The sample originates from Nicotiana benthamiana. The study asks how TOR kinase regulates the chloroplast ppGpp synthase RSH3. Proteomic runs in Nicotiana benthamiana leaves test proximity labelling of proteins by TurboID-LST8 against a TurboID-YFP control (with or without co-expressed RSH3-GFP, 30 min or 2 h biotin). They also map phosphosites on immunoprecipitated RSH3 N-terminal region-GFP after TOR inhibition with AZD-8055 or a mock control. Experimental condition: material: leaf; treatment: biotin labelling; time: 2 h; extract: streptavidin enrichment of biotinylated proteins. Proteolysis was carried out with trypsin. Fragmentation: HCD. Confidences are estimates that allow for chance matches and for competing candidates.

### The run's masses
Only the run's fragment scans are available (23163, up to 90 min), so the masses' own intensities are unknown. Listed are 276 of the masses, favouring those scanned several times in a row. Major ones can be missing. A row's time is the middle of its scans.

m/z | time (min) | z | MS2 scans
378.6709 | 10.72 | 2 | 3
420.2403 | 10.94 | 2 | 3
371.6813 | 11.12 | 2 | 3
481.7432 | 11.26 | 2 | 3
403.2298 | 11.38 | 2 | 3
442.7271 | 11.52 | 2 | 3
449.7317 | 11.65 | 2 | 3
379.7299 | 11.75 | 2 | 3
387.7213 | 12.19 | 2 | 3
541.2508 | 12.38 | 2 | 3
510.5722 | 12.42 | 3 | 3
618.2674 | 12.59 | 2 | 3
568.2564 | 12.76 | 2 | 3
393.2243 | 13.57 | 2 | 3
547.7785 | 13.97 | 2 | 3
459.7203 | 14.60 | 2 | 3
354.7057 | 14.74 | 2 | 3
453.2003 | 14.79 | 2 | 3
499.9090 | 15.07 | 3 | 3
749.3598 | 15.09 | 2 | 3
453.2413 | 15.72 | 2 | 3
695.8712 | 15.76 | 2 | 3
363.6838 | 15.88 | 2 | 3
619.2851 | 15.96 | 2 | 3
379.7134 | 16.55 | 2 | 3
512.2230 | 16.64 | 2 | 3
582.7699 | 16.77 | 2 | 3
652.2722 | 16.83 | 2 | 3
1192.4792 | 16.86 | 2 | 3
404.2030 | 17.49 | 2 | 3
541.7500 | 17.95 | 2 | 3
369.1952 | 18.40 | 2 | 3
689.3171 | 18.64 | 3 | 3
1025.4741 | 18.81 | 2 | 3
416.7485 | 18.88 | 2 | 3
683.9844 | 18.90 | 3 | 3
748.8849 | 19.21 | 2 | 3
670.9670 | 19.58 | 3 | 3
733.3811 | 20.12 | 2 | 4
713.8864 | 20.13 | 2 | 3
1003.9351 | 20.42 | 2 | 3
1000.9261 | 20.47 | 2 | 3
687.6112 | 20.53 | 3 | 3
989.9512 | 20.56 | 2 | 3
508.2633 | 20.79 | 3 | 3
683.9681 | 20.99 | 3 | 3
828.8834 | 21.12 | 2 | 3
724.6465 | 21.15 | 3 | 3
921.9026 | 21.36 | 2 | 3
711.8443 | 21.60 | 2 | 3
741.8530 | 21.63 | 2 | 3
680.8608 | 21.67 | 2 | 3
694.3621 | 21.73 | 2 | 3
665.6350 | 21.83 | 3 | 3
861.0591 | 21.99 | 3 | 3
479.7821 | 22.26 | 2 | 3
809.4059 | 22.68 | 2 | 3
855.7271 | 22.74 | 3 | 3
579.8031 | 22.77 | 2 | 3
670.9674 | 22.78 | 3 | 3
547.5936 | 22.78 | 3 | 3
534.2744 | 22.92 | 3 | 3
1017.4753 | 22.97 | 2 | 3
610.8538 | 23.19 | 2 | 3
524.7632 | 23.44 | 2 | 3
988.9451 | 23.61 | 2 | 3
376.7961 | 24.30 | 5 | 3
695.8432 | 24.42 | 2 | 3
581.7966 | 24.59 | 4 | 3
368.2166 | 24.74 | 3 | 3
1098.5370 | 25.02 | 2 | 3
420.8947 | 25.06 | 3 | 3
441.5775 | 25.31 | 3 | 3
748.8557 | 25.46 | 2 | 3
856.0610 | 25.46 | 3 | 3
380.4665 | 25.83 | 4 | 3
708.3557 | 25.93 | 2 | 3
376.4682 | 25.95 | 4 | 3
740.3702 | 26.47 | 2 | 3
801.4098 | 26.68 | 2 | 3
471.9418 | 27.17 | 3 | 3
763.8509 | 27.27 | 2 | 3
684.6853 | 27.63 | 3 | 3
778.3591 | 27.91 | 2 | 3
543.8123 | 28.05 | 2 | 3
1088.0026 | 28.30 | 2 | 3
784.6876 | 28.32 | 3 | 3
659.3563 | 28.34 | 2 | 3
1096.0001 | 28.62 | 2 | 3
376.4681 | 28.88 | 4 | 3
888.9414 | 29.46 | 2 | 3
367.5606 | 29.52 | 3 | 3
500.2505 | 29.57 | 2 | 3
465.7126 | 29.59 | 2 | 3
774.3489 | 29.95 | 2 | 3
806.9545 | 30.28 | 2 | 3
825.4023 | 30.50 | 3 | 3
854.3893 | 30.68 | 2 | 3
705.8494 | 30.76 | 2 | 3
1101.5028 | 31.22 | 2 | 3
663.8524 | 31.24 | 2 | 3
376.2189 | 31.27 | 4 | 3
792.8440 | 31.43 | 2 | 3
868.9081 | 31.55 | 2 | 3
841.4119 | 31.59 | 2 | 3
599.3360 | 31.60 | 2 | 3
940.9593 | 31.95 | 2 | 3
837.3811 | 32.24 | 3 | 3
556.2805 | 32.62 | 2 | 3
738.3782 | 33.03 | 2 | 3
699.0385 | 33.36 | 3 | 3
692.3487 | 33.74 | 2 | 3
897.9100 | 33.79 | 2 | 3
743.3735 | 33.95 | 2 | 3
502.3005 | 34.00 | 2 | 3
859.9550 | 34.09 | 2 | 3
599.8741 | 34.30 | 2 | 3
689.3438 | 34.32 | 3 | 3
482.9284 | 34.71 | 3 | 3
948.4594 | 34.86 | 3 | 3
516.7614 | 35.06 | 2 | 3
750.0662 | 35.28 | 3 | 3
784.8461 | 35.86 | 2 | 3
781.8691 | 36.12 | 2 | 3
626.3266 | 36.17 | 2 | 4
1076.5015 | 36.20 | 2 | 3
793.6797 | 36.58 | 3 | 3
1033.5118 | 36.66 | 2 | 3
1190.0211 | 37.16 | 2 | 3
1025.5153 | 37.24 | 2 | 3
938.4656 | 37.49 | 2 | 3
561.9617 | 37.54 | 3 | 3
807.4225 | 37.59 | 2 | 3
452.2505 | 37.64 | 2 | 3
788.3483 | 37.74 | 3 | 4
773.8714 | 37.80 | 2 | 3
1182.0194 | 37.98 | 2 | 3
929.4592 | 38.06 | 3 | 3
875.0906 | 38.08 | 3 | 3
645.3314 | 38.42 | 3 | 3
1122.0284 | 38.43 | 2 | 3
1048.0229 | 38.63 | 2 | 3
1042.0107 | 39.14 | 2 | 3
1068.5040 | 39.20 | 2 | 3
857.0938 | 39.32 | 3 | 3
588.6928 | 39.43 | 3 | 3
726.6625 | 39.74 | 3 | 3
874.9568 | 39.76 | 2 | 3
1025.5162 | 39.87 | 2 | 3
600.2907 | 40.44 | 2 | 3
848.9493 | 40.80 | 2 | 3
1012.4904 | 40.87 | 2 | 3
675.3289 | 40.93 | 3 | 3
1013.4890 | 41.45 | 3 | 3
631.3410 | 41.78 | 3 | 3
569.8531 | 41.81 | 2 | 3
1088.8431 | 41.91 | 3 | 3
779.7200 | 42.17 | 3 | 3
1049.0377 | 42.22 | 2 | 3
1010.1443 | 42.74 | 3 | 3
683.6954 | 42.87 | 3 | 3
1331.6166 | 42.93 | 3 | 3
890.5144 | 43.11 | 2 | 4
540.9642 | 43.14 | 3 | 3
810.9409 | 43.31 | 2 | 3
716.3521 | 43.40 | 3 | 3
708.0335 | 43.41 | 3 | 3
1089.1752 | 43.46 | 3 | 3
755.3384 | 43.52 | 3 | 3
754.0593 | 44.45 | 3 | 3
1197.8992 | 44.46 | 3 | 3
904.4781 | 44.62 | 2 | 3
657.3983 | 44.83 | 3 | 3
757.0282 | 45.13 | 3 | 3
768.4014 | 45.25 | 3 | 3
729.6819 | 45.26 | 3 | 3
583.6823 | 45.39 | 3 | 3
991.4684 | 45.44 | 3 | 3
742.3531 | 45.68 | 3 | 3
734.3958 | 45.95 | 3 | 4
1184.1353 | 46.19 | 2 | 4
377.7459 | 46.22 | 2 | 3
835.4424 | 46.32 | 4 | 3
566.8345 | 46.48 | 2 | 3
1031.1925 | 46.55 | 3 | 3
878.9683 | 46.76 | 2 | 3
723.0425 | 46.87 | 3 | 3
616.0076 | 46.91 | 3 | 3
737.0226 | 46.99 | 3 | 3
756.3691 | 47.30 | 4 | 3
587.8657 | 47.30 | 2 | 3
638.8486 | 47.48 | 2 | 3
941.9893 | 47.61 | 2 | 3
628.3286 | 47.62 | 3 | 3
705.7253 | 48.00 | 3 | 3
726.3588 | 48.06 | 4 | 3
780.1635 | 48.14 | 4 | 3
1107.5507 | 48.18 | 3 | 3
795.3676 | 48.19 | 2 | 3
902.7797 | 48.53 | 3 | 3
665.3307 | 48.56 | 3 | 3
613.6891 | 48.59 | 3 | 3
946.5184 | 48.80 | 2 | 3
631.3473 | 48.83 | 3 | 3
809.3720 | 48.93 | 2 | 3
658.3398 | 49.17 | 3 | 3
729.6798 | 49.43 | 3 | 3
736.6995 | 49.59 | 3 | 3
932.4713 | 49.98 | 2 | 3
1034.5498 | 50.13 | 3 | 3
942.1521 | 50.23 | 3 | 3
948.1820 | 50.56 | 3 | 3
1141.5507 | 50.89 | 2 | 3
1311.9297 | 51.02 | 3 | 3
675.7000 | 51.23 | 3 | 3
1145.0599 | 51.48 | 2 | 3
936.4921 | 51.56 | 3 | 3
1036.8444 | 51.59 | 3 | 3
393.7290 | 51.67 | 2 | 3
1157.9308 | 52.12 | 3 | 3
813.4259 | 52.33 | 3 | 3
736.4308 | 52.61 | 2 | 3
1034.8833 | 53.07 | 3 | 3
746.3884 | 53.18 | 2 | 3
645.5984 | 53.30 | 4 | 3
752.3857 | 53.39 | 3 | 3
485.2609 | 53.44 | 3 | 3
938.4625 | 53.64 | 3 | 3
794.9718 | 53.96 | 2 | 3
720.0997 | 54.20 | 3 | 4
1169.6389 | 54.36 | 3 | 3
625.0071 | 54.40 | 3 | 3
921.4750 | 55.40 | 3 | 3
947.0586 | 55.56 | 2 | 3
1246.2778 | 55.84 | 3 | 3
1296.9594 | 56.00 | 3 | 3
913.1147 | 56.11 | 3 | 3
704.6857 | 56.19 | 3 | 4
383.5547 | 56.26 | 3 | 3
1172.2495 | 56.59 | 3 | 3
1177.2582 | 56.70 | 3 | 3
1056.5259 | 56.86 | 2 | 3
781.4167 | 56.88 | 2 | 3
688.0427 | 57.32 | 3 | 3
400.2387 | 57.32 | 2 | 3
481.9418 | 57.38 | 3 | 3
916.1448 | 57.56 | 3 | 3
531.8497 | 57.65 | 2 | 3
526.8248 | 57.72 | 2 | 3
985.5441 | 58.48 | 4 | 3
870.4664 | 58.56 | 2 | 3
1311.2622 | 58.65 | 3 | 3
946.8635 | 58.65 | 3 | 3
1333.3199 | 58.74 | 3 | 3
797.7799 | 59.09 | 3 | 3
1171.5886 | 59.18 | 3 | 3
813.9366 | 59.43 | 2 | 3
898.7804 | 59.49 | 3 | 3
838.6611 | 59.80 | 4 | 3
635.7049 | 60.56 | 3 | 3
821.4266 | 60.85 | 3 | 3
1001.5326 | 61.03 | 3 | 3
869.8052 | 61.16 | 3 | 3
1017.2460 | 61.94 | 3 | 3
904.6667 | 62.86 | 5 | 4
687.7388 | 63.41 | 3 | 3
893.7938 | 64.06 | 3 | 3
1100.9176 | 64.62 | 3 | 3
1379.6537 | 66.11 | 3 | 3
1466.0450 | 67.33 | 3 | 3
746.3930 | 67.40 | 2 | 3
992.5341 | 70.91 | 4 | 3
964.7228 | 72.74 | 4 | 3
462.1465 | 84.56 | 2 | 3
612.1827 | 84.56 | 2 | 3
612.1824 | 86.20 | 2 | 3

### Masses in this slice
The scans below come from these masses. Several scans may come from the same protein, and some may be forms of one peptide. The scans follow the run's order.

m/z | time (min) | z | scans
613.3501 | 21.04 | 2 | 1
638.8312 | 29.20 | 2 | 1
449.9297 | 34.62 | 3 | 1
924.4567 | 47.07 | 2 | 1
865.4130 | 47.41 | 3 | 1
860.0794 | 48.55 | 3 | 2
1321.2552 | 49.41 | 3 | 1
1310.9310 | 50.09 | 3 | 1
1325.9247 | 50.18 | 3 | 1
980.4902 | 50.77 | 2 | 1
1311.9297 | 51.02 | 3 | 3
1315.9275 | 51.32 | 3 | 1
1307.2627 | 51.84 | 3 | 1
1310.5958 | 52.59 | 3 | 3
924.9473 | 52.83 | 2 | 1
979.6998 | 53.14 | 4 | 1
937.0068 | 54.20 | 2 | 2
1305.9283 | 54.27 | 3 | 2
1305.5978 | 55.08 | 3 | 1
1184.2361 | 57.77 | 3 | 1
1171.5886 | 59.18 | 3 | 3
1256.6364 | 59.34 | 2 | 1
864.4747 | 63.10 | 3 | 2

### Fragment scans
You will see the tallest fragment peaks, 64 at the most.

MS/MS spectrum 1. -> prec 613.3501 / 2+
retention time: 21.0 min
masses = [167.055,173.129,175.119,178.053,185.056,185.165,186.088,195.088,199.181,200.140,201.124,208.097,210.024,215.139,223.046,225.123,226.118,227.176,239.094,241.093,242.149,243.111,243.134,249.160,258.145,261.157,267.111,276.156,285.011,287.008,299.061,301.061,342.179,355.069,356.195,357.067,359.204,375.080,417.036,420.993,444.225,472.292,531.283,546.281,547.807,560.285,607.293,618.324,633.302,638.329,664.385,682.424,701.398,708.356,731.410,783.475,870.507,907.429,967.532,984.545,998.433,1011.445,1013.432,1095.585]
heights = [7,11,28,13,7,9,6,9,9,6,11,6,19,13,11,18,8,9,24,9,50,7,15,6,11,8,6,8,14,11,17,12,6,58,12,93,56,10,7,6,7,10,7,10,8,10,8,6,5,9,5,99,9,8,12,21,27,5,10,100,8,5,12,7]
Ion assignments:
y1	175.119
int LI-CO	199.181
b2-NH3	225.123
int LI	227.176
b2	242.149
int QN	243.111
y3-NH3	342.179
b3	356.195
y3	359.204
y4	472.292
y10-H2O²⁺	547.807
y6	682.424
y7	783.475
y8	870.507
y9-NH3	967.532
y9	984.545
y10-NH3	1095.585
Candidates, best first:
- LQNSTPLIPSR, confident
From: alanine--glyoxylate transaminase (LOC104225772, A0A1U7WMP7, Nicotiana sylvestris)

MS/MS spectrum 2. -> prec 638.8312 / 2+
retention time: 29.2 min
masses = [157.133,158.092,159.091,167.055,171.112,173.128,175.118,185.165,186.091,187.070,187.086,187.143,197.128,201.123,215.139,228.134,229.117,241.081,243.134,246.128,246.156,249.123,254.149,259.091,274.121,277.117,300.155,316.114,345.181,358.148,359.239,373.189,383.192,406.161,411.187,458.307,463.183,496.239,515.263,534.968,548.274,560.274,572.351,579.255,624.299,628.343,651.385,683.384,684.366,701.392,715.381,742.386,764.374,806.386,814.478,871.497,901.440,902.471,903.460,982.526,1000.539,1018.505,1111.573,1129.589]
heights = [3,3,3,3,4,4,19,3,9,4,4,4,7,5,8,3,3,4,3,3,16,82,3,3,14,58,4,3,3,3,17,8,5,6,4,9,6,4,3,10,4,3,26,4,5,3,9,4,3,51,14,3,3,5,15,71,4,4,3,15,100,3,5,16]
Ion assignments:
y1-NH3	158.092
int GL	171.112
y1	175.118
int EG	187.070
int LE-CO	215.139
int EE-H2O	241.081
int LE	243.134
y2	246.156
a2	249.123
int EE	259.091
b2	277.117
int EGL	300.155
int EEG	316.114
y3	359.239
b3	406.161
y4	458.307
b4	463.183
y5	572.351
y6-H2O	683.384
y6-NH3	684.366
y6	701.392
y7	814.478
y8	871.497
y9-H2O	982.526
y9	1000.539
y10-H2O	1111.573
y10	1129.589
Candidates, best first:
- FEEGLENVIAR, confident
From: alanine--glyoxylate transaminase (LOC104225772, A0A1U7WMP7, Nicotiana sylvestris)

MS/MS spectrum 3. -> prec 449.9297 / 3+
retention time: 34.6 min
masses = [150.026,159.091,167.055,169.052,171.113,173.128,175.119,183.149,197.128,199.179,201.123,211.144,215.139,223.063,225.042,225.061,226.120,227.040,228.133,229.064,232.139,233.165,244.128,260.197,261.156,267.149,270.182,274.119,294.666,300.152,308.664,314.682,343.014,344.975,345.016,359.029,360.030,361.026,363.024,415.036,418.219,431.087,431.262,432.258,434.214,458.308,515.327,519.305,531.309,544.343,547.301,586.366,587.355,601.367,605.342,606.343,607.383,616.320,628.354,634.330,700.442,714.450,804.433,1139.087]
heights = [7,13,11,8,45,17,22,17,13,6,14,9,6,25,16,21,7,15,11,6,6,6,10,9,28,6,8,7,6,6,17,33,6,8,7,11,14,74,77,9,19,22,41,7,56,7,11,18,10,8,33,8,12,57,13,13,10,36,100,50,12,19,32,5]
Ion assignments:
int GLG	228.133
y2-NH3	244.128
y2	261.156
b5-H2O²⁺	308.664
y4	431.262
b3	434.214
a4	519.305
y5	544.343
b4	547.301
y6	601.367
b5-H2O	616.320
b5	634.330
y7	714.450
b7	804.433
Candidates, best first:
- RYNLSLGLGLNK, confident
From: alanine--glyoxylate transaminase (LOC104225772, A0A1U7WMP7, Nicotiana sylvestris)

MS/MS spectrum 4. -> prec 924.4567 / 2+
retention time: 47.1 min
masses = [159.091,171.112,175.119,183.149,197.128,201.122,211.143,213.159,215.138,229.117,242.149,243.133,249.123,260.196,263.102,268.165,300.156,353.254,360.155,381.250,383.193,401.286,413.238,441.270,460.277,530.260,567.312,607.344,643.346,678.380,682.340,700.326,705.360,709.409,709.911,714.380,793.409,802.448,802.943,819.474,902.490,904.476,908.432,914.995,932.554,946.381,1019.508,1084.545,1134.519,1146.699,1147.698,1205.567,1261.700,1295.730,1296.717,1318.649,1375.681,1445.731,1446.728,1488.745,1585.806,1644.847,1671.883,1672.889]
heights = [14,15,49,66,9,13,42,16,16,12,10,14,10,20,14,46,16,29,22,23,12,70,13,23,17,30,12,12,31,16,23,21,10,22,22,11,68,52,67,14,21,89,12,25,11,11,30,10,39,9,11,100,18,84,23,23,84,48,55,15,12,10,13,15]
Ion assignments:
int GLA	242.149
y2	260.196
b2	263.102
int PLG	268.165
int LAD	300.156
b3	360.155
int PLGL	381.250
int DPLG	383.193
y4	460.277
b5	530.260
int PLGLAD	567.312
y5	607.344
b6	643.346
y6	678.380
b7	714.380
y15²⁺	793.409
y8	904.476
y9	1019.508
y10	1134.519
y11	1205.567
y12	1318.649
y13	1375.681
y14	1488.745
y15	1585.806
Candidates, best first:
- FDPLGLADDPEAFAELK, confident
From: a variant or close relative of Chlorophyll a-b binding protein 21, chloroplastic (CAB21, P27493, Nicotiana tabacum)

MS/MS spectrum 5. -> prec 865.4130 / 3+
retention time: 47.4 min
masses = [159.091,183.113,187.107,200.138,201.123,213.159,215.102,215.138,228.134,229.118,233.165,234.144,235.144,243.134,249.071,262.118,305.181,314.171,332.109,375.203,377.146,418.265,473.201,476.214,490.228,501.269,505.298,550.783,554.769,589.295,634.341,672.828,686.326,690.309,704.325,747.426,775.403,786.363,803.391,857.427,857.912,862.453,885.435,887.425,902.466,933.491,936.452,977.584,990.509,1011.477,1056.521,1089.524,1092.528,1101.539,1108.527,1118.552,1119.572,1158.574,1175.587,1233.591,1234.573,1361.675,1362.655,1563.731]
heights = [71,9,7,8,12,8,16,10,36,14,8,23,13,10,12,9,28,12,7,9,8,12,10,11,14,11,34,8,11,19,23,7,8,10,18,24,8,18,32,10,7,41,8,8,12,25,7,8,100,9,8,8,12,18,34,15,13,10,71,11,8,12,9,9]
Ion assignments: none
Candidates, best first: unknown

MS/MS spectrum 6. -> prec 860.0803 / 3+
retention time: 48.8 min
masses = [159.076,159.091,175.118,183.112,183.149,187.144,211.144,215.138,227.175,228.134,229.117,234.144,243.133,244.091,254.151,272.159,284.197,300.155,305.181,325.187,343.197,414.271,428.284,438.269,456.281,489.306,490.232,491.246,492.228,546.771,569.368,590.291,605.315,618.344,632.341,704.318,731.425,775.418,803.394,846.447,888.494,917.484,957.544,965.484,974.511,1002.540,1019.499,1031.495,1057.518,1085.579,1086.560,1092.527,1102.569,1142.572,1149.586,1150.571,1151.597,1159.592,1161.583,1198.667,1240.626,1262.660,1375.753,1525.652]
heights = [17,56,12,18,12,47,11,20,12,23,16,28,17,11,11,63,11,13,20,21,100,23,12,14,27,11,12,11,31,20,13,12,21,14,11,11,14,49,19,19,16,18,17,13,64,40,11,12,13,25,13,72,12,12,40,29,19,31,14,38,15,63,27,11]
Ion assignments:
immonium W	159.091
b2	228.134
y2	234.144
int GAD	244.091
int ADL	300.155
y3	305.181
y5	489.306
b4	490.232
y6	618.344
b6	704.318
y7	731.425
b7	803.394
y8	846.447
y9	917.484
y10	974.511
b9	1031.495
y11	1102.569
y12-NH3	1142.572
y12	1159.592
Candidates, best first:
- LNFDVDVVESDWGQGADLEALASK, confident
From: alanine--glyoxylate transaminase (LOC104225772, A0A1U7WMP7, Nicotiana sylvestris)
Likely interfering peptide: SALAILM[Oxidation]NLGLIEESK, charge 2, m/z 859.47; its peaks: b2 159.076, b3 272.159, b4 343.197, b5 456.281, y4 492.228, b6 569.368, y5 605.315, y7 775.418, y9 1002.540, y10 1149.586, y11 1262.660, y12 1375.753

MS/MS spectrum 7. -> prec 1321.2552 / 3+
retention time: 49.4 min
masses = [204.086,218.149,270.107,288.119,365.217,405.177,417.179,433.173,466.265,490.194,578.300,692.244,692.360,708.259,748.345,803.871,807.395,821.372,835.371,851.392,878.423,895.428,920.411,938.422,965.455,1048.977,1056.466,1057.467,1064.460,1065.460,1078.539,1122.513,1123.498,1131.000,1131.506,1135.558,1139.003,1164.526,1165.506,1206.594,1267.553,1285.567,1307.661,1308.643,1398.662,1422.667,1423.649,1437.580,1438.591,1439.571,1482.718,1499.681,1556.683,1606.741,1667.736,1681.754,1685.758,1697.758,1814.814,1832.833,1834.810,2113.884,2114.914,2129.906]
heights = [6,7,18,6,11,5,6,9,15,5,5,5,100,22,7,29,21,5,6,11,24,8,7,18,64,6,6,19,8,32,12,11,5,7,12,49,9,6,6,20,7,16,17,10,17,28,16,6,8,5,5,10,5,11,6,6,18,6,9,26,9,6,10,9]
Ion assignments:
y2	218.149
int PGD	270.107
int TGE	288.119
y3	365.217
int FPGD	417.179
int PGDY	433.173
y4	466.265
int PGDYG	490.194
b5	578.300
y6	692.360
int PGDYGW[Dioxidation]	708.259
y7	807.395
b8	851.392
y8	878.423
b9-H2O	920.411
b9	938.422
y9	965.455
y20-H2O²⁺	1056.466
y20²⁺	1065.460
y10	1078.539
b11	1122.513
y11	1135.558
y21²⁺	1139.003
y12	1206.594
b12-H2O	1267.553
b12	1285.567
y13	1307.661
b13	1398.662
y14	1422.667
b14	1499.681
b16-H2O	1667.736
b16	1685.758
y16	1697.758
y34²⁺	1814.814
b17	1832.833
y35-NH3²⁺	1834.810
y20	2129.906
Candidates, best first:
- YLGPFSGESPSYLTGEFPGDYGW[Dioxidation]DTAGLSADPETFAK, fairly confident
From: Chlorophyll a-b binding protein 21, chloroplastic (CAB21, P27493, Nicotiana tabacum) (or a close relative)

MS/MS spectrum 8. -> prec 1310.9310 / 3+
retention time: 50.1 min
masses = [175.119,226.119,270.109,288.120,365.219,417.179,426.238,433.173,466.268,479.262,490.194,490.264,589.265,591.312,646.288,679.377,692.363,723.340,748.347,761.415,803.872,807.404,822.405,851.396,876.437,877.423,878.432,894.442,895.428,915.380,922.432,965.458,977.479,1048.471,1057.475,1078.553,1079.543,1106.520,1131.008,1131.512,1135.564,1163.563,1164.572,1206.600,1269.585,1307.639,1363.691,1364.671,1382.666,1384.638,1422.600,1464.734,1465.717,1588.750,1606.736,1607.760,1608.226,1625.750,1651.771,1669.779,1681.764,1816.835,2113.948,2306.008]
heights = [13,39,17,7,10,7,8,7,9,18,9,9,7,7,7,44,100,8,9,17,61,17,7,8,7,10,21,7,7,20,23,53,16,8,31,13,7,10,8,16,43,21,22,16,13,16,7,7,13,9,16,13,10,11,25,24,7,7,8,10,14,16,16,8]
Ion assignments:
int PGD	270.109
int TGE	288.120
y3	365.219
int FPGD	417.179
int PGDY	433.173
y4	466.268
int W[Oxidation]DTA	490.194
y6	692.363
y15-H2O²⁺	803.872
y7	807.404
y8	878.432
y9	965.458
y20-H2O²⁺	1048.471
y20²⁺	1057.475
y10	1078.553
y21²⁺	1131.008
y21²⁺+i	1131.512
y11	1135.564
y12	1206.600
y13	1307.639
y15-H2O	1606.736
y16	1681.764
y20	2113.948
Candidates, best first:
- YLGPFSGNSPSYLTGEFPGDYGW[Oxidation]DTAGLSADPETFAK, doubtful
- YLGPFSGNSPSYLTGEFP[Oxidation]GDYGWDTAGLSADPETFAK, doubtful
The doubt is over which residue is modified.
From: a variant or close relative of Chlorophyll a-b binding protein 21, chloroplastic (CAB21, P27493, Nicotiana tabacum), if the peptide is right

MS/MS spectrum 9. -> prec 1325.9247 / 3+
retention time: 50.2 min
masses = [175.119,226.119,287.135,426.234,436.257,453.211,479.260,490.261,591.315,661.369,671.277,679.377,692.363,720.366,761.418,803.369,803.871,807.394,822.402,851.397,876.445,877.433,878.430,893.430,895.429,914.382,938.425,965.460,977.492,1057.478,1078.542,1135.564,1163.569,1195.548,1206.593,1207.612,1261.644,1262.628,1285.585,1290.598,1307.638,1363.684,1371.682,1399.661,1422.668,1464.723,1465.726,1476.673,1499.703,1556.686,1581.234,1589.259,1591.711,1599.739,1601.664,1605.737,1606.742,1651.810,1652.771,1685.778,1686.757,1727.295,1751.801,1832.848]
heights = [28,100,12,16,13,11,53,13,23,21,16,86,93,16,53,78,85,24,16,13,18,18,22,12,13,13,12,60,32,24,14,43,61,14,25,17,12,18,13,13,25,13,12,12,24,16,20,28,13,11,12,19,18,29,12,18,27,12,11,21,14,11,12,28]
Ion assignments:
y6	692.363
y7	807.394
b8	851.397
y8	878.430
b9	938.425
y9	965.460
y20²⁺	1057.478
y10	1078.542
y11	1135.564
y22²⁺	1195.548
y12	1206.593
b12	1285.585
y13-NH3	1290.598
y13	1307.638
y14	1422.668
b14	1499.703
y15-NH3	1591.711
Candidates, best first:
- YLGPFSGESPSYLTSEFP[Oxidation]GDYGWDTAGLSADPETFAK, doubtful
- YLGPFSGESPSYLTSEFPGDYGW[Oxidation]DTAGLSADPETFAK, doubtful
The doubt is over which residue is modified.
From: a variant or close relative of Chlorophyll a-b binding protein 21, chloroplastic (CAB21, P27493, Nicotiana tabacum), if the peptide is right

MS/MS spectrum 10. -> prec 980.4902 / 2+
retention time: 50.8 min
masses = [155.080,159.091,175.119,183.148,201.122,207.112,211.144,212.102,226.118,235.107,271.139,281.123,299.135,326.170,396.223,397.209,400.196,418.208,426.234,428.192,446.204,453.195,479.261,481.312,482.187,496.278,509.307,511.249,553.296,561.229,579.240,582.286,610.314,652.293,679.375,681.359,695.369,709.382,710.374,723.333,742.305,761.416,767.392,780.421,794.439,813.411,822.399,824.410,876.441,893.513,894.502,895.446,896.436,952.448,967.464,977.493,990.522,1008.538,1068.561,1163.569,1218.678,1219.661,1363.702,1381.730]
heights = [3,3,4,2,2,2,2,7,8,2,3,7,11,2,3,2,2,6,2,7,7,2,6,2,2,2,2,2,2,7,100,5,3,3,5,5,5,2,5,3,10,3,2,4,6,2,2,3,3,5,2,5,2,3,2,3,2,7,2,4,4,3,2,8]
Ion assignments:
int GP	155.080
int PL-CO	183.148
int SF-CO	207.112
int PL	211.144
int GGP	212.102
int SF	235.107
int PGGS	299.135
int DPL	326.170
b5	396.223
int PLGE	397.209
int PGGSF	446.204
a6	481.312
y5	482.187
int PLGEV	496.278
b6	509.307
y6-H2O	561.229
y6	579.240
b8	695.369
y7	742.305
b9	794.439
b10	893.513
y9	952.448
b11-H2O	990.522
b11	1008.538
b13	1218.678
b14-H2O	1363.702
b14	1381.730
Candidates, best first:
- IAGGPLGEVVDPLYPGGSFD, fairly confident
From: a variant or close relative of Chlorophyll a-b binding protein 21, chloroplastic (CAB21, P27493, Nicotiana tabacum)

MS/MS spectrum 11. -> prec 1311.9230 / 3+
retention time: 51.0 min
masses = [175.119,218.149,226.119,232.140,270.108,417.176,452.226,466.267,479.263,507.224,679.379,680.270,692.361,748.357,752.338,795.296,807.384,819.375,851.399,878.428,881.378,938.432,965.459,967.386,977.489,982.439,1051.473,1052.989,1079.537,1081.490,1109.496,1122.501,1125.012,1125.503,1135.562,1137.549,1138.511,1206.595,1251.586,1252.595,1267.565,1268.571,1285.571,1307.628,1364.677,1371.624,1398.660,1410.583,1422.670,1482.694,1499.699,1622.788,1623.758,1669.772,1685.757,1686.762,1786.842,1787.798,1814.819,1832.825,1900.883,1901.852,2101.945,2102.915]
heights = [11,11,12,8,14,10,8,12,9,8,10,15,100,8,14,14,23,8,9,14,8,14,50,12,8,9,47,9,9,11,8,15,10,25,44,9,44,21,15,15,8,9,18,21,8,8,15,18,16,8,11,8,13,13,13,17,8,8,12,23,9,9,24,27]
Relative to scan 7, the neutral mass is about 28.00 Da lighter. Recurring here: that scan's y4, y6, y7, y8, y9, y11, y12 and y14. Shifted by that mass, divided by the ion's charge: that scan's y16 to 1669.772, y20²⁺ to 1051.473, y21²⁺ to 1125.012.
Ion assignments:
y2	218.149
int PGD	270.108
int FPGD	417.176
y4	466.267
int PGDYGW[Trp->Kynurenin]	680.270
y6	692.361
y7	807.384
b8	851.399
y8	878.428
b9	938.432
y9	965.459
y20²⁺	1051.473
b11	1122.501
y21²⁺	1125.012
y11	1135.562
y12	1206.595
b12-H2O	1267.565
y24²⁺	1268.571
b12	1285.571
y13	1307.628
b13	1398.660
y14	1422.670
b14	1499.699
y16	1669.772
b16	1685.757
b16+i	1686.762
b17-H2O	1814.819
b17	1832.825
b20	2101.945
Candidates, best first:
- YLGPFSGESPSYLTGEFPGDYGW[Trp->Kynurenin]DTAGLSADPETFAK, fairly confident
From: Chlorophyll a-b binding protein 21, chloroplastic (CAB21, P27493, Nicotiana tabacum) (or a close relative)

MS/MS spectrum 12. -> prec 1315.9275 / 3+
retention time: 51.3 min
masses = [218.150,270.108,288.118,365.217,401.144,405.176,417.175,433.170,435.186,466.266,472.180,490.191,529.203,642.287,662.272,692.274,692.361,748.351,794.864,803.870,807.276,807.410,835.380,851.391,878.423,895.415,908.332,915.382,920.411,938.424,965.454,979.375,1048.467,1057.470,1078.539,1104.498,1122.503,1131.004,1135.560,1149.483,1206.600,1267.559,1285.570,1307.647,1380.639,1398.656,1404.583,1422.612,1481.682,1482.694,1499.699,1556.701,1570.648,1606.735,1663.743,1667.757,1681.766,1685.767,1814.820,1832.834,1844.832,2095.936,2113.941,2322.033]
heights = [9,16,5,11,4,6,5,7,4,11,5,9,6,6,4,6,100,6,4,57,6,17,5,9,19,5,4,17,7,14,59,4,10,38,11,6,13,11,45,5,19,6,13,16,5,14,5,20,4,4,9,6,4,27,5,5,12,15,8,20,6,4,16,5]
Relative to scan 11, this peptide measures about 12.01 Da heavier. Shared peaks include scan 11's y2, y4, y6, y8, y9, y11, y12 and y13. Shifted by that mass, divided by the ion's charge: that scan's y16 to 1681.766, y20²⁺ to 1057.470, y21²⁺ to 1131.004.
Ion assignments:
y2	218.150
int PGD	270.108
int TGE	288.118
y3	365.217
int FPGD	417.175
int PGDY	433.170
int SPSY	435.186
y4	466.266
int W[Oxidation]DTA	490.191
y6	692.361
y15-H2O²⁺	803.870
b8	851.391
y8	878.423
b9-H2O	920.411
b9	938.424
y9	965.454
y20-H2O²⁺	1048.467
y20²⁺	1057.470
y10	1078.539
b11-H2O	1104.498
b11	1122.503
y21²⁺	1131.004
y11	1135.560
y12	1206.600
b12-H2O	1267.559
b12	1285.570
y13	1307.647
b13-H2O	1380.639
b13	1398.656
b14-H2O	1481.682
b14-H2O+i	1482.694
b14	1499.699
y15-H2O	1606.735
y16-H2O	1663.743
b16-H2O	1667.757
y16	1681.766
b16	1685.767
b17-H2O	1814.820
b17	1832.834
y17	1844.832
y20-H2O	2095.936
y20	2113.941
b22	2322.033
Candidates, best first:
- YLGPFSGESPSYLTGEFPGDYGW[Oxidation]DTAGLSADPETFAK, leaning
From: Chlorophyll a-b binding protein 21, chloroplastic (CAB21, P27493, Nicotiana tabacum) (or a close relative), if the peptide is right

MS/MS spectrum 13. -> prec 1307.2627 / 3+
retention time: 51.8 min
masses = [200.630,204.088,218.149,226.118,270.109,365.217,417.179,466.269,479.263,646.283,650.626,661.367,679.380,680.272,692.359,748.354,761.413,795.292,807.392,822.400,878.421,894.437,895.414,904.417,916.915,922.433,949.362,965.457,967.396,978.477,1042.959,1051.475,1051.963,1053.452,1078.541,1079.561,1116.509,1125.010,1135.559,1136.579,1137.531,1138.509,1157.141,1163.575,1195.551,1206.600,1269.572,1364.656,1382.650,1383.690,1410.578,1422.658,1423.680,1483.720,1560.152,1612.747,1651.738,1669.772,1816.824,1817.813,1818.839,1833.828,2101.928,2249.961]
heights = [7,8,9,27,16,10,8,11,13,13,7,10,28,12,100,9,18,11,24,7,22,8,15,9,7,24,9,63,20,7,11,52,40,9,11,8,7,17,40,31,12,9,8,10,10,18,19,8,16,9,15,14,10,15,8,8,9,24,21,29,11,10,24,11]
Ion assignments:
y2	218.149
int PGD	270.109
y3	365.217
int FPGD	417.179
y4	466.269
int PGDYGW[Trp->Kynurenin]	680.272
y6	692.359
y7	807.392
y8	878.421
y17²⁺	916.915
y9	965.457
y20-NH3²⁺	1042.959
y20²⁺	1051.475
y10	1078.541
y21-NH3²⁺	1116.509
y21²⁺	1125.010
y11	1135.559
y12	1206.600
y14	1422.658
y15	1612.747
y16-H2O	1651.738
y16	1669.772
b17	1818.839
y20	2101.928
Candidates, best first:
- YLGPFSGDSPSYLTGEFPGDYGW[Trp->Kynurenin]DTAGLSADPETFAK, tentative
From: a variant or close relative of Chlorophyll a-b binding protein 21, chloroplastic (CAB21, P27493, Nicotiana tabacum), if the peptide is right

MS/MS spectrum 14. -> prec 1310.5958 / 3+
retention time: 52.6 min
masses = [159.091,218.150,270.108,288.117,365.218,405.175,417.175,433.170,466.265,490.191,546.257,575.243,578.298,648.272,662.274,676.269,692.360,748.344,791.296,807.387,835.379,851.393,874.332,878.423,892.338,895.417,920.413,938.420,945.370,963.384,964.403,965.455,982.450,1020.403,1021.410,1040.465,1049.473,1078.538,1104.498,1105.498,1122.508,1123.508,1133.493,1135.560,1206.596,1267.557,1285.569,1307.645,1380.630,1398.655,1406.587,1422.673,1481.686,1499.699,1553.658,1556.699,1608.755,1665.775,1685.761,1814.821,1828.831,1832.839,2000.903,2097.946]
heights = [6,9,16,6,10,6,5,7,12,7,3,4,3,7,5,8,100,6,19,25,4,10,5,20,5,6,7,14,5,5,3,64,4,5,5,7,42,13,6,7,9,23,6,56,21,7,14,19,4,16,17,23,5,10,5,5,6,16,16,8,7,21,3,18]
Compared with scan 11, the neutral mass is about 3.98 Da lighter. The peaks in common include that scan's y6, y7, y8, y9, y11, y12, y13 and y14. Shifted by that mass, divided by the ion's charge: that scan's y16 to 1665.775, y20²⁺ to 1049.473.
Ion assignments:
immonium W	159.091
y2	218.150
int PGD	270.108
int TGE	288.117
y3	365.218
int FPGD	417.175
int PGDY	433.170
y4	466.265
int PGDYG	490.191
int PETFA	546.257
b5	578.298
int PGDYGW	676.269
y6	692.360
y7	807.387
b8	851.393
y8	878.423
b9-H2O	920.413
b9	938.420
y9	965.455
y20-H2O²⁺	1040.465
y20²⁺	1049.473
y10	1078.538
b11-H2O	1104.498
b11-H2O+i	1105.498
b11	1122.508
y11	1135.560
y12	1206.596
b12-H2O	1267.557
b12	1285.569
y13	1307.645
b13	1398.655
y14	1422.673
b14-H2O	1481.686
b14	1499.699
y15	1608.755
y16	1665.775
b16	1685.761
b17-H2O	1814.821
y17	1828.831
b17	1832.839
y20	2097.946
Candidates, best first:
- YLGPFSGESPSYLTGEFPGDYGWDTAGLSADPETFAK, confident
From: Chlorophyll a-b binding protein 21, chloroplastic (CAB21, P27493, Nicotiana tabacum) (or a close relative)

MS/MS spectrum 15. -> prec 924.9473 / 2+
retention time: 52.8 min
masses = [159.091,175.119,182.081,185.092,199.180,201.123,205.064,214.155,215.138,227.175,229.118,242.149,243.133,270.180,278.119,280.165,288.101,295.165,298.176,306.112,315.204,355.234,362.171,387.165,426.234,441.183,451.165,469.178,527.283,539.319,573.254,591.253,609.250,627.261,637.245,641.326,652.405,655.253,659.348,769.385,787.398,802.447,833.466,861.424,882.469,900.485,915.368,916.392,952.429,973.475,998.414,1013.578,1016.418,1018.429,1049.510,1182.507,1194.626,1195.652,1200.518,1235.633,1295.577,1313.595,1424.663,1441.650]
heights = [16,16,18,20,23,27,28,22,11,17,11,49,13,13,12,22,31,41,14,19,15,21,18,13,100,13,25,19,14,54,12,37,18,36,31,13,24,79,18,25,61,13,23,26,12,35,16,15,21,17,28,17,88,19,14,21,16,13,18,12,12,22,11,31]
Ion assignments:
immonium W	159.091
y1	182.081
b2	205.064
a3	278.119
int PSI-H2O	280.165
b3-H2O	288.101
y2	295.165
int PSI	298.176
b3	306.112
int IQL	355.234
int PYT	362.171
int PSIQ	426.234
a4	441.183
b4-H2O	451.165
b4	469.178
int PSIQL	539.319
b5-CH4SO	591.253
a5	627.261
b5-H2O	637.245
int PSIQLL	652.405
b5	655.253
y7	833.466
b7	915.368
b8-H2O	998.414
b8	1016.418
b10-H2O	1182.507
y10	1194.626
b10	1200.518
b11-H2O	1295.577
b11	1313.595
b12	1441.650
Candidates, best first:
- M[Oxidation]GTYWPYTPSIQLLY, confident
From: alanine--glyoxylate transaminase (LOC104225772, A0A1U7WMP7, Nicotiana sylvestris)

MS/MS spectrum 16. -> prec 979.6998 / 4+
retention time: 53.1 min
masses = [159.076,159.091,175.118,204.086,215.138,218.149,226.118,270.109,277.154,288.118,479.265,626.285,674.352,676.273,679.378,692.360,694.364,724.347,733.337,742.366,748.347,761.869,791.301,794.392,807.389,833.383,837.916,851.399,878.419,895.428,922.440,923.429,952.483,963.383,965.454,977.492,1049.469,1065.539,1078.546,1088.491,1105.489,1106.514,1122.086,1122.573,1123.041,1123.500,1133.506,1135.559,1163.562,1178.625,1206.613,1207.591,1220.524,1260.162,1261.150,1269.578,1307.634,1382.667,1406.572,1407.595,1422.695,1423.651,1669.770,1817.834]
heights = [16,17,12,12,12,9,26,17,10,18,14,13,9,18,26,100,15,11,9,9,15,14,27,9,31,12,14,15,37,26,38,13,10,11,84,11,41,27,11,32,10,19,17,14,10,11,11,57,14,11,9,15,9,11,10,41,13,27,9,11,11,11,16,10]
Ion assignments:
immonium W	159.091
y2	218.149
int PGD	270.109
b2	277.154
int TGE	288.118
y6-H2O	674.352
int PGDYGW	676.273
y6	692.360
y7	807.389
y16²⁺	833.383
y8	878.419
a9	895.428
b9	923.429
y9	965.454
y20²⁺	1049.469
y10	1078.546
y11	1135.559
y12	1206.613
y13	1307.634
y14	1422.695
b17	1817.834
Candidates, best first:
- YLGPFSGNSPSYLTGEFPGDYGWDTAGLSADPETFAK via the M+1 peak, fairly confident
From: a variant or close relative of Chlorophyll a-b binding protein 21, chloroplastic (CAB21, P27493, Nicotiana tabacum)

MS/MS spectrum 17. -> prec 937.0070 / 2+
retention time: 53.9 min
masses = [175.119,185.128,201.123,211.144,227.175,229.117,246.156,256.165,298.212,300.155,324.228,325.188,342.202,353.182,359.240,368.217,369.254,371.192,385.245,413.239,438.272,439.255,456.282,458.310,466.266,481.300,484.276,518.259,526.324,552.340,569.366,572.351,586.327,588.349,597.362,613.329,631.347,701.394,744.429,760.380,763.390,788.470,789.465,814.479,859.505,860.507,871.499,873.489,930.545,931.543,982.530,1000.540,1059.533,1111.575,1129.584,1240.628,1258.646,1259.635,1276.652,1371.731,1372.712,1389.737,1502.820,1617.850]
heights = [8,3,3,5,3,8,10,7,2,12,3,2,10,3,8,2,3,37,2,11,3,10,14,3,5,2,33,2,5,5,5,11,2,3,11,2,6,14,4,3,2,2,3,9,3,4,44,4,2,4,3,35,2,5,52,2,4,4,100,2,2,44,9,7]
Against scan 2, this peptide measures about 596.35 Da heavier. Shared peaks include that scan's y3, y4, y5, y6, y7, y8, y9 and y10. Moved by the same mass: that scan's b4 to 1059.533 (b10 here).
Ion assignments:
y1	175.119
int AL	185.128
int LD-CO	201.123
int LL	227.175
int LD	229.117
y2	246.156
b3	256.165
int ALD	300.155
int LDL	342.202
b4-H2O	353.182
y3	359.240
b4	371.192
int ALDL	413.239
a5	456.282
y4	458.310
b5-H2O	466.266
b5	484.276
a6	569.366
y5	572.351
b6	597.362
y6	701.394
b7	744.429
y7	814.479
y8	871.499
y9-H2O	982.530
y9	1000.540
b10	1059.533
y10-H2O	1111.575
y10	1129.584
y11-H2O	1258.646
y11-NH3	1259.635
y11	1276.652
y12-H2O	1371.731
y12-NH3	1372.712
y12	1389.737
y13	1502.820
y14	1617.850
Candidates, best first:
- AALDLLFEEGLENVIAR, confident
From: alanine--glyoxylate transaminase (LOC104225772, A0A1U7WMP7, Nicotiana sylvestris)

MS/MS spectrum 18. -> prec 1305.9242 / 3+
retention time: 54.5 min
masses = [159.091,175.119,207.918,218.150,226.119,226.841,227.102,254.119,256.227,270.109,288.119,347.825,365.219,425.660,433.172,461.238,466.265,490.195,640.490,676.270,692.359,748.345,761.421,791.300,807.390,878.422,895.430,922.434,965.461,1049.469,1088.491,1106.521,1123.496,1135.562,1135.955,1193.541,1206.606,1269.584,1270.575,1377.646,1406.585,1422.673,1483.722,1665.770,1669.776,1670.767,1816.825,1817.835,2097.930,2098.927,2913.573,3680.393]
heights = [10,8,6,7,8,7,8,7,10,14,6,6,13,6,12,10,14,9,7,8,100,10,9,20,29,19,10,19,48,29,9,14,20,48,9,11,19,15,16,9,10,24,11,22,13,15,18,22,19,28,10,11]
Ion assignments:
immonium W	159.091
y2	218.150
int PE	227.102
int PGD	270.109
int TGE	288.119
y3	365.219
int PGDY	433.172
int PSYL	461.238
y4	466.265
int PGDYG	490.195
int PGDYGW	676.270
y6	692.359
y7	807.390
y8	878.422
y9	965.461
y20²⁺	1049.469
y11	1135.562
y12	1206.606
y14	1422.673
y16	1665.770
y20	2097.930
y20+i	2098.927
Candidates, best first:
- YLGPFSGDSPSYLTGEFPGDYGWDTAGLSADPETFAK, tentative
- YLGPFSGNSPSYLTGEFPGDYGWDTAGLSADPETFAK via the M+1 peak, doubtful
The evidence is split between these peptides.
From: a variant or close relative of Chlorophyll a-b binding protein 21, chloroplastic (CAB21, P27493, Nicotiana tabacum), if the peptide is right

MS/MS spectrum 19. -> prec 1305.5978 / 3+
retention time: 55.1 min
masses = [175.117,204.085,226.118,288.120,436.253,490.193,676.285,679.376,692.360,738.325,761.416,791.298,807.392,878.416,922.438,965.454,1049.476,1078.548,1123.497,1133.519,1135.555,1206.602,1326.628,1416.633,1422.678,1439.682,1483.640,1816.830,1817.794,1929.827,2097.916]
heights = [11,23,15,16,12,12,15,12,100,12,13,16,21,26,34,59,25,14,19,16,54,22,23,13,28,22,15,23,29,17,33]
Ion assignments: none
Candidates, best first: no reliable match

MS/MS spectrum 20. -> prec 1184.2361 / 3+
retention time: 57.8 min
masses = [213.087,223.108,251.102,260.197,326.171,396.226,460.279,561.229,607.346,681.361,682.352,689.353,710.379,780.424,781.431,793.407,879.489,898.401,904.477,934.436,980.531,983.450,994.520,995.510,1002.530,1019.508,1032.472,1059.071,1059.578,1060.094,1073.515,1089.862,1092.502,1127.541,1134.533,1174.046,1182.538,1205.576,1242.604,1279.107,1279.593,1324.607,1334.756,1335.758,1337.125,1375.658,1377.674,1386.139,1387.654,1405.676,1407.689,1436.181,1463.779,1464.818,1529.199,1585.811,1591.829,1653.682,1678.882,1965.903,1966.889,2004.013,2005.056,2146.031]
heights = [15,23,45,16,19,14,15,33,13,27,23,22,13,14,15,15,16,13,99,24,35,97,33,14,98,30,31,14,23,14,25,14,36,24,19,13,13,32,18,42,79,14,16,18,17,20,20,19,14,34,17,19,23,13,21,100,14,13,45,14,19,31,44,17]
Ion assignments:
y2	260.197
int DPL	326.171
y4	460.279
int PGGSFD	561.229
y5	607.346
b8	681.361
b9	780.424
y15²⁺	793.407
b10	879.489
y8	904.477
y9	1019.508
b11	1032.472
y21²⁺	1073.515
y33³⁺	1127.541
y10	1134.533
y11	1205.576
b13	1242.604
y13	1375.658
a14	1377.674
y26²⁺	1386.139
b14-H2O	1387.654
b14	1405.676
y15	1585.811
b20	1965.903
y21	2146.031
Candidates, best first:
- VAGGPLGEVVDPLYPGGSFDPLGLADDPEAFAELK + a calcium ion in place of two protons (+37.947 Da) (site open), tentative
From: a variant or close relative of Chlorophyll a-b binding protein 21, chloroplastic (CAB21, P27493, Nicotiana tabacum), if the peptide is right

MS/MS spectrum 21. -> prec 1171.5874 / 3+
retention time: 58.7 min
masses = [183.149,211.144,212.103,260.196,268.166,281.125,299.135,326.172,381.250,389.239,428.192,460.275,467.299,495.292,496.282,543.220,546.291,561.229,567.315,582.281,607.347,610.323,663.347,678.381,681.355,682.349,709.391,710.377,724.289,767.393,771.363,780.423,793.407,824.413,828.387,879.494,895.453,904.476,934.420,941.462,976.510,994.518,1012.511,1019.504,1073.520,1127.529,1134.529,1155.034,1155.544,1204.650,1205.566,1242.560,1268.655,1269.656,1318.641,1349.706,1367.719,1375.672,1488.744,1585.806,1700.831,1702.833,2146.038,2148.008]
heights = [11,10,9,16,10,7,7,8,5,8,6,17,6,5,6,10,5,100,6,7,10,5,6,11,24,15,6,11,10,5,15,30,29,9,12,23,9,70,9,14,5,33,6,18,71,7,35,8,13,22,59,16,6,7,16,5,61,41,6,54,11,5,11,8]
Compared with scan 4, the neutral mass is about 1664.84 Da heavier. The peaks in common include that scan's y9, y10, y11, y12, y13, y14, y15 and y15²⁺.
Ion assignments:
int PL-CO	183.149
int PL	211.144
int GGP	212.103
y2	260.196
int GPL	268.166
int PGGS	299.135
int DPL	326.172
int PLGL	381.250
y3	389.239
y4	460.275
a6	467.299
b6	495.292
int PGGSFD	561.229
int PLGLAD	567.315
y5	607.347
b8-H2O	663.347
y6	678.381
b8	681.355
b9	780.423
y15²⁺	793.407
b10	879.494
y8	904.476
b11-H2O	976.510
b11	994.518
y9	1019.504
y21²⁺	1073.520
y10	1134.529
b13	1204.650
y11	1205.566
y12	1318.641
b14-H2O	1349.706
b14	1367.719
y13	1375.672
y14	1488.744
y15	1585.806
y16	1700.831
y21	2146.038
Candidates, best first:
- VAGGPLGEVVDPLYPGGSFDPLGLADDPEAFAELK, confident
From: a variant or close relative of Chlorophyll a-b binding protein 21, chloroplastic (CAB21, P27493, Nicotiana tabacum)

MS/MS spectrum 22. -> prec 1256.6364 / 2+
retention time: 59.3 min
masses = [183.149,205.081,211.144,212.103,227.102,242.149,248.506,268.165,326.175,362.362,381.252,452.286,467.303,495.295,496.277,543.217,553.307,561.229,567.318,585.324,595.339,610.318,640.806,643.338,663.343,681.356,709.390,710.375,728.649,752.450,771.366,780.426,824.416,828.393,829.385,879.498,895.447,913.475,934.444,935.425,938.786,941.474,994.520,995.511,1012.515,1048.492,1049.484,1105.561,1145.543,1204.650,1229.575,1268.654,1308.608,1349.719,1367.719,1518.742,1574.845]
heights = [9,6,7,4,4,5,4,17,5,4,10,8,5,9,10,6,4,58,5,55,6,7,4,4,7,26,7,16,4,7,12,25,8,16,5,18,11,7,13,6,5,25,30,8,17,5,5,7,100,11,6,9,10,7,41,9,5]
Relative to scan 21, this peptide measures about 1000.48 Da lighter. Shared peaks include scan 21's b6, b8, b9, b10, b11, b13 and b14. Moved by the same mass: scan 21's y11 to 205.081 (y2 here), y15 to 585.324 (y6 here), y21 to 1145.543 (y12 here).
Ion assignments:
int PL-CO	183.149
y2	205.081
int PL	211.144
int GGP	212.103
int GLA	242.149
int GPL	268.165
int PLGLA	452.286
b6	495.295
int PLGEV	496.277
int PGGSFD	561.229
y6-H2O	567.318
y6	585.324
int PLGEVV	595.339
b8-H2O	663.343
b8	681.356
b9	780.426
b10	879.498
y9	934.444
b11	994.520
y11	1048.492
y12	1145.543
b13	1204.650
y13	1308.608
b14-H2O	1349.719
b14	1367.719
y15	1518.742
Candidates, best first:
- VAGGPLGEVVDPLYPGGSFDPLGLAD, fairly confident
From: a variant or close relative of Chlorophyll a-b binding protein 21, chloroplastic (CAB21, P27493, Nicotiana tabacum)

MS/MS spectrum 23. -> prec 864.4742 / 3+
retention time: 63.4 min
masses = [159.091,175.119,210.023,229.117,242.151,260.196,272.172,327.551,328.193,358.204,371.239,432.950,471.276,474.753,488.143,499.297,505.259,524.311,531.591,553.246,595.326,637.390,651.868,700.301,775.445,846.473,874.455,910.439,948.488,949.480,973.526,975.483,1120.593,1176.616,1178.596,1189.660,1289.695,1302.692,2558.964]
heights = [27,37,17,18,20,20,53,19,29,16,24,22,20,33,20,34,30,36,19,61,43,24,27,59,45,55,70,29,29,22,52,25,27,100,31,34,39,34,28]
Ion assignments:
int LAG	242.151
y2	260.196
y9-H2O²⁺	471.276
b9²⁺	474.753
b11²⁺	595.326
b12²⁺	651.868
y7	775.445
y8	846.473
b9	948.488
y11	1176.616
y12	1289.695
b12	1302.692
Candidates, best first:
- IGHLGNLNELQLLGC[Carbamidomethyl]LAGVEMVLK, fairly confident
From: alanine--glyoxylate transaminase (LOC104225772, A0A1U7WMP7, Nicotiana sylvestris)
Likely interfering peptide: AVPC[Carbamidomethyl]DDLVPLVVDLLVNNFGAVPR, charge 3, m/z 864.80; its peaks: y1 175.119, y2 272.172, y3 371.239, y5 499.297, y8 874.455, y9 973.526

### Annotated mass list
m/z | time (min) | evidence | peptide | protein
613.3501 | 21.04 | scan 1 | LQNSTPLIPSR | alanine--glyoxylate transaminase (A0A1U7WMP7)
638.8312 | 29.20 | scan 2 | FEEGLENVIAR | alanine--glyoxylate transaminase (A0A1U7WMP7)
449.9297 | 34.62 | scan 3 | RYNLSLGLGLNK | alanine--glyoxylate transaminase (A0A1U7WMP7)
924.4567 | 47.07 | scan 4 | FDPLGLADDPEAFAELK | a variant or close relative of CAB21
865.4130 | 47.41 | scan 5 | unknown | -
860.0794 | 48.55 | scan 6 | LNFDVDVVESDWGQGADLEALASK | alanine--glyoxylate transaminase (A0A1U7WMP7)
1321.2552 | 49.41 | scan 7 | YLGPFSGESPSYLTGEFPGDYGW[Dioxidation]DTAGLSADPETFAK | CAB21 (or a close relative)
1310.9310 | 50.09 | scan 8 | YLGPFSGNSPSYLTGEFPGDYGW[Oxidation]DTAGLSADPETFAK (only a guess) | a variant or close relative of CAB21, if the peptide is right
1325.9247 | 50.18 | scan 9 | YLGPFSGESPSYLTSEFP[Oxidation]GDYGWDTAGLSADPETFAK (only a guess) | a variant or close relative of CAB21, if the peptide is right
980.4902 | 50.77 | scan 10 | IAGGPLGEVVDPLYPGGSFD | a variant or close relative of CAB21
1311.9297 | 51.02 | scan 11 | YLGPFSGESPSYLTGEFPGDYGW[Trp->Kynurenin]DTAGLSADPETFAK | CAB21 (or a close relative)
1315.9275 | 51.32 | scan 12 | YLGPFSGESPSYLTGEFPGDYGW[Oxidation]DTAGLSADPETFAK (uncertain) | CAB21 (or a close relative), if the peptide is right
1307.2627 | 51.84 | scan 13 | YLGPFSGDSPSYLTGEFPGDYGW[Trp->Kynurenin]DTAGLSADPETFAK (only a guess) | a variant or close relative of CAB21, if the peptide is right
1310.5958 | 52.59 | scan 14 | YLGPFSGESPSYLTGEFPGDYGWDTAGLSADPETFAK | CAB21 (or a close relative)
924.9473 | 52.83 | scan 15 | M[Oxidation]GTYWPYTPSIQLLY | alanine--glyoxylate transaminase (A0A1U7WMP7)
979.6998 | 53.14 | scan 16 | YLGPFSGNSPSYLTGEFPGDYGWDTAGLSADPETFAK via the M+1 peak | a variant or close relative of CAB21
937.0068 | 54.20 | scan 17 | AALDLLFEEGLENVIAR | alanine--glyoxylate transaminase (A0A1U7WMP7)
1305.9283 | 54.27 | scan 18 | YLGPFSGDSPSYLTGEFPGDYGWDTAGLSADPETFAK (uncertain) | a variant or close relative of CAB21, if the peptide is right
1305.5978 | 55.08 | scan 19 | unknown | -
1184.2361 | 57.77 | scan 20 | VAGGPLGEVVDPLYPGGSFDPLGLADDPEAFAELK with a calcium ion in place of two protons (+37.947 Da); the site is not settled (only a guess) | a variant or close relative of CAB21, if the peptide is right
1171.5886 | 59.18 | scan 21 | VAGGPLGEVVDPLYPGGSFDPLGLADDPEAFAELK | a variant or close relative of CAB21
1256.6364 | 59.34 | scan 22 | VAGGPLGEVVDPLYPGGSFDPLGLAD | a variant or close relative of CAB21
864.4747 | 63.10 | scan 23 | IGHLGNLNELQLLGC[Carbamidomethyl]LAGVEMVLK | alanine--glyoxylate transaminase (A0A1U7WMP7)

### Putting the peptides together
- Scans 1, 2, 3, 6, 15, 17 and 23: 7 peptides of alanine--glyoxylate transaminase (LOC104225772, A0A1U7WMP7, Nicotiana sylvestris). These scans cover residues 106-129, 243-257, 261-277, 329-340, 348-371 and 390-400 of its 401 residues.
- Scans 4, 7, 10, 11, 14, 16, 21 and 22: 6 peptides of Chlorophyll a-b binding protein 21, chloroplastic (CAB21, P27493, Nicotiana tabacum) or of its close relatives. Scans 8, 9, 12, 13, 18 and 20 may belong here too.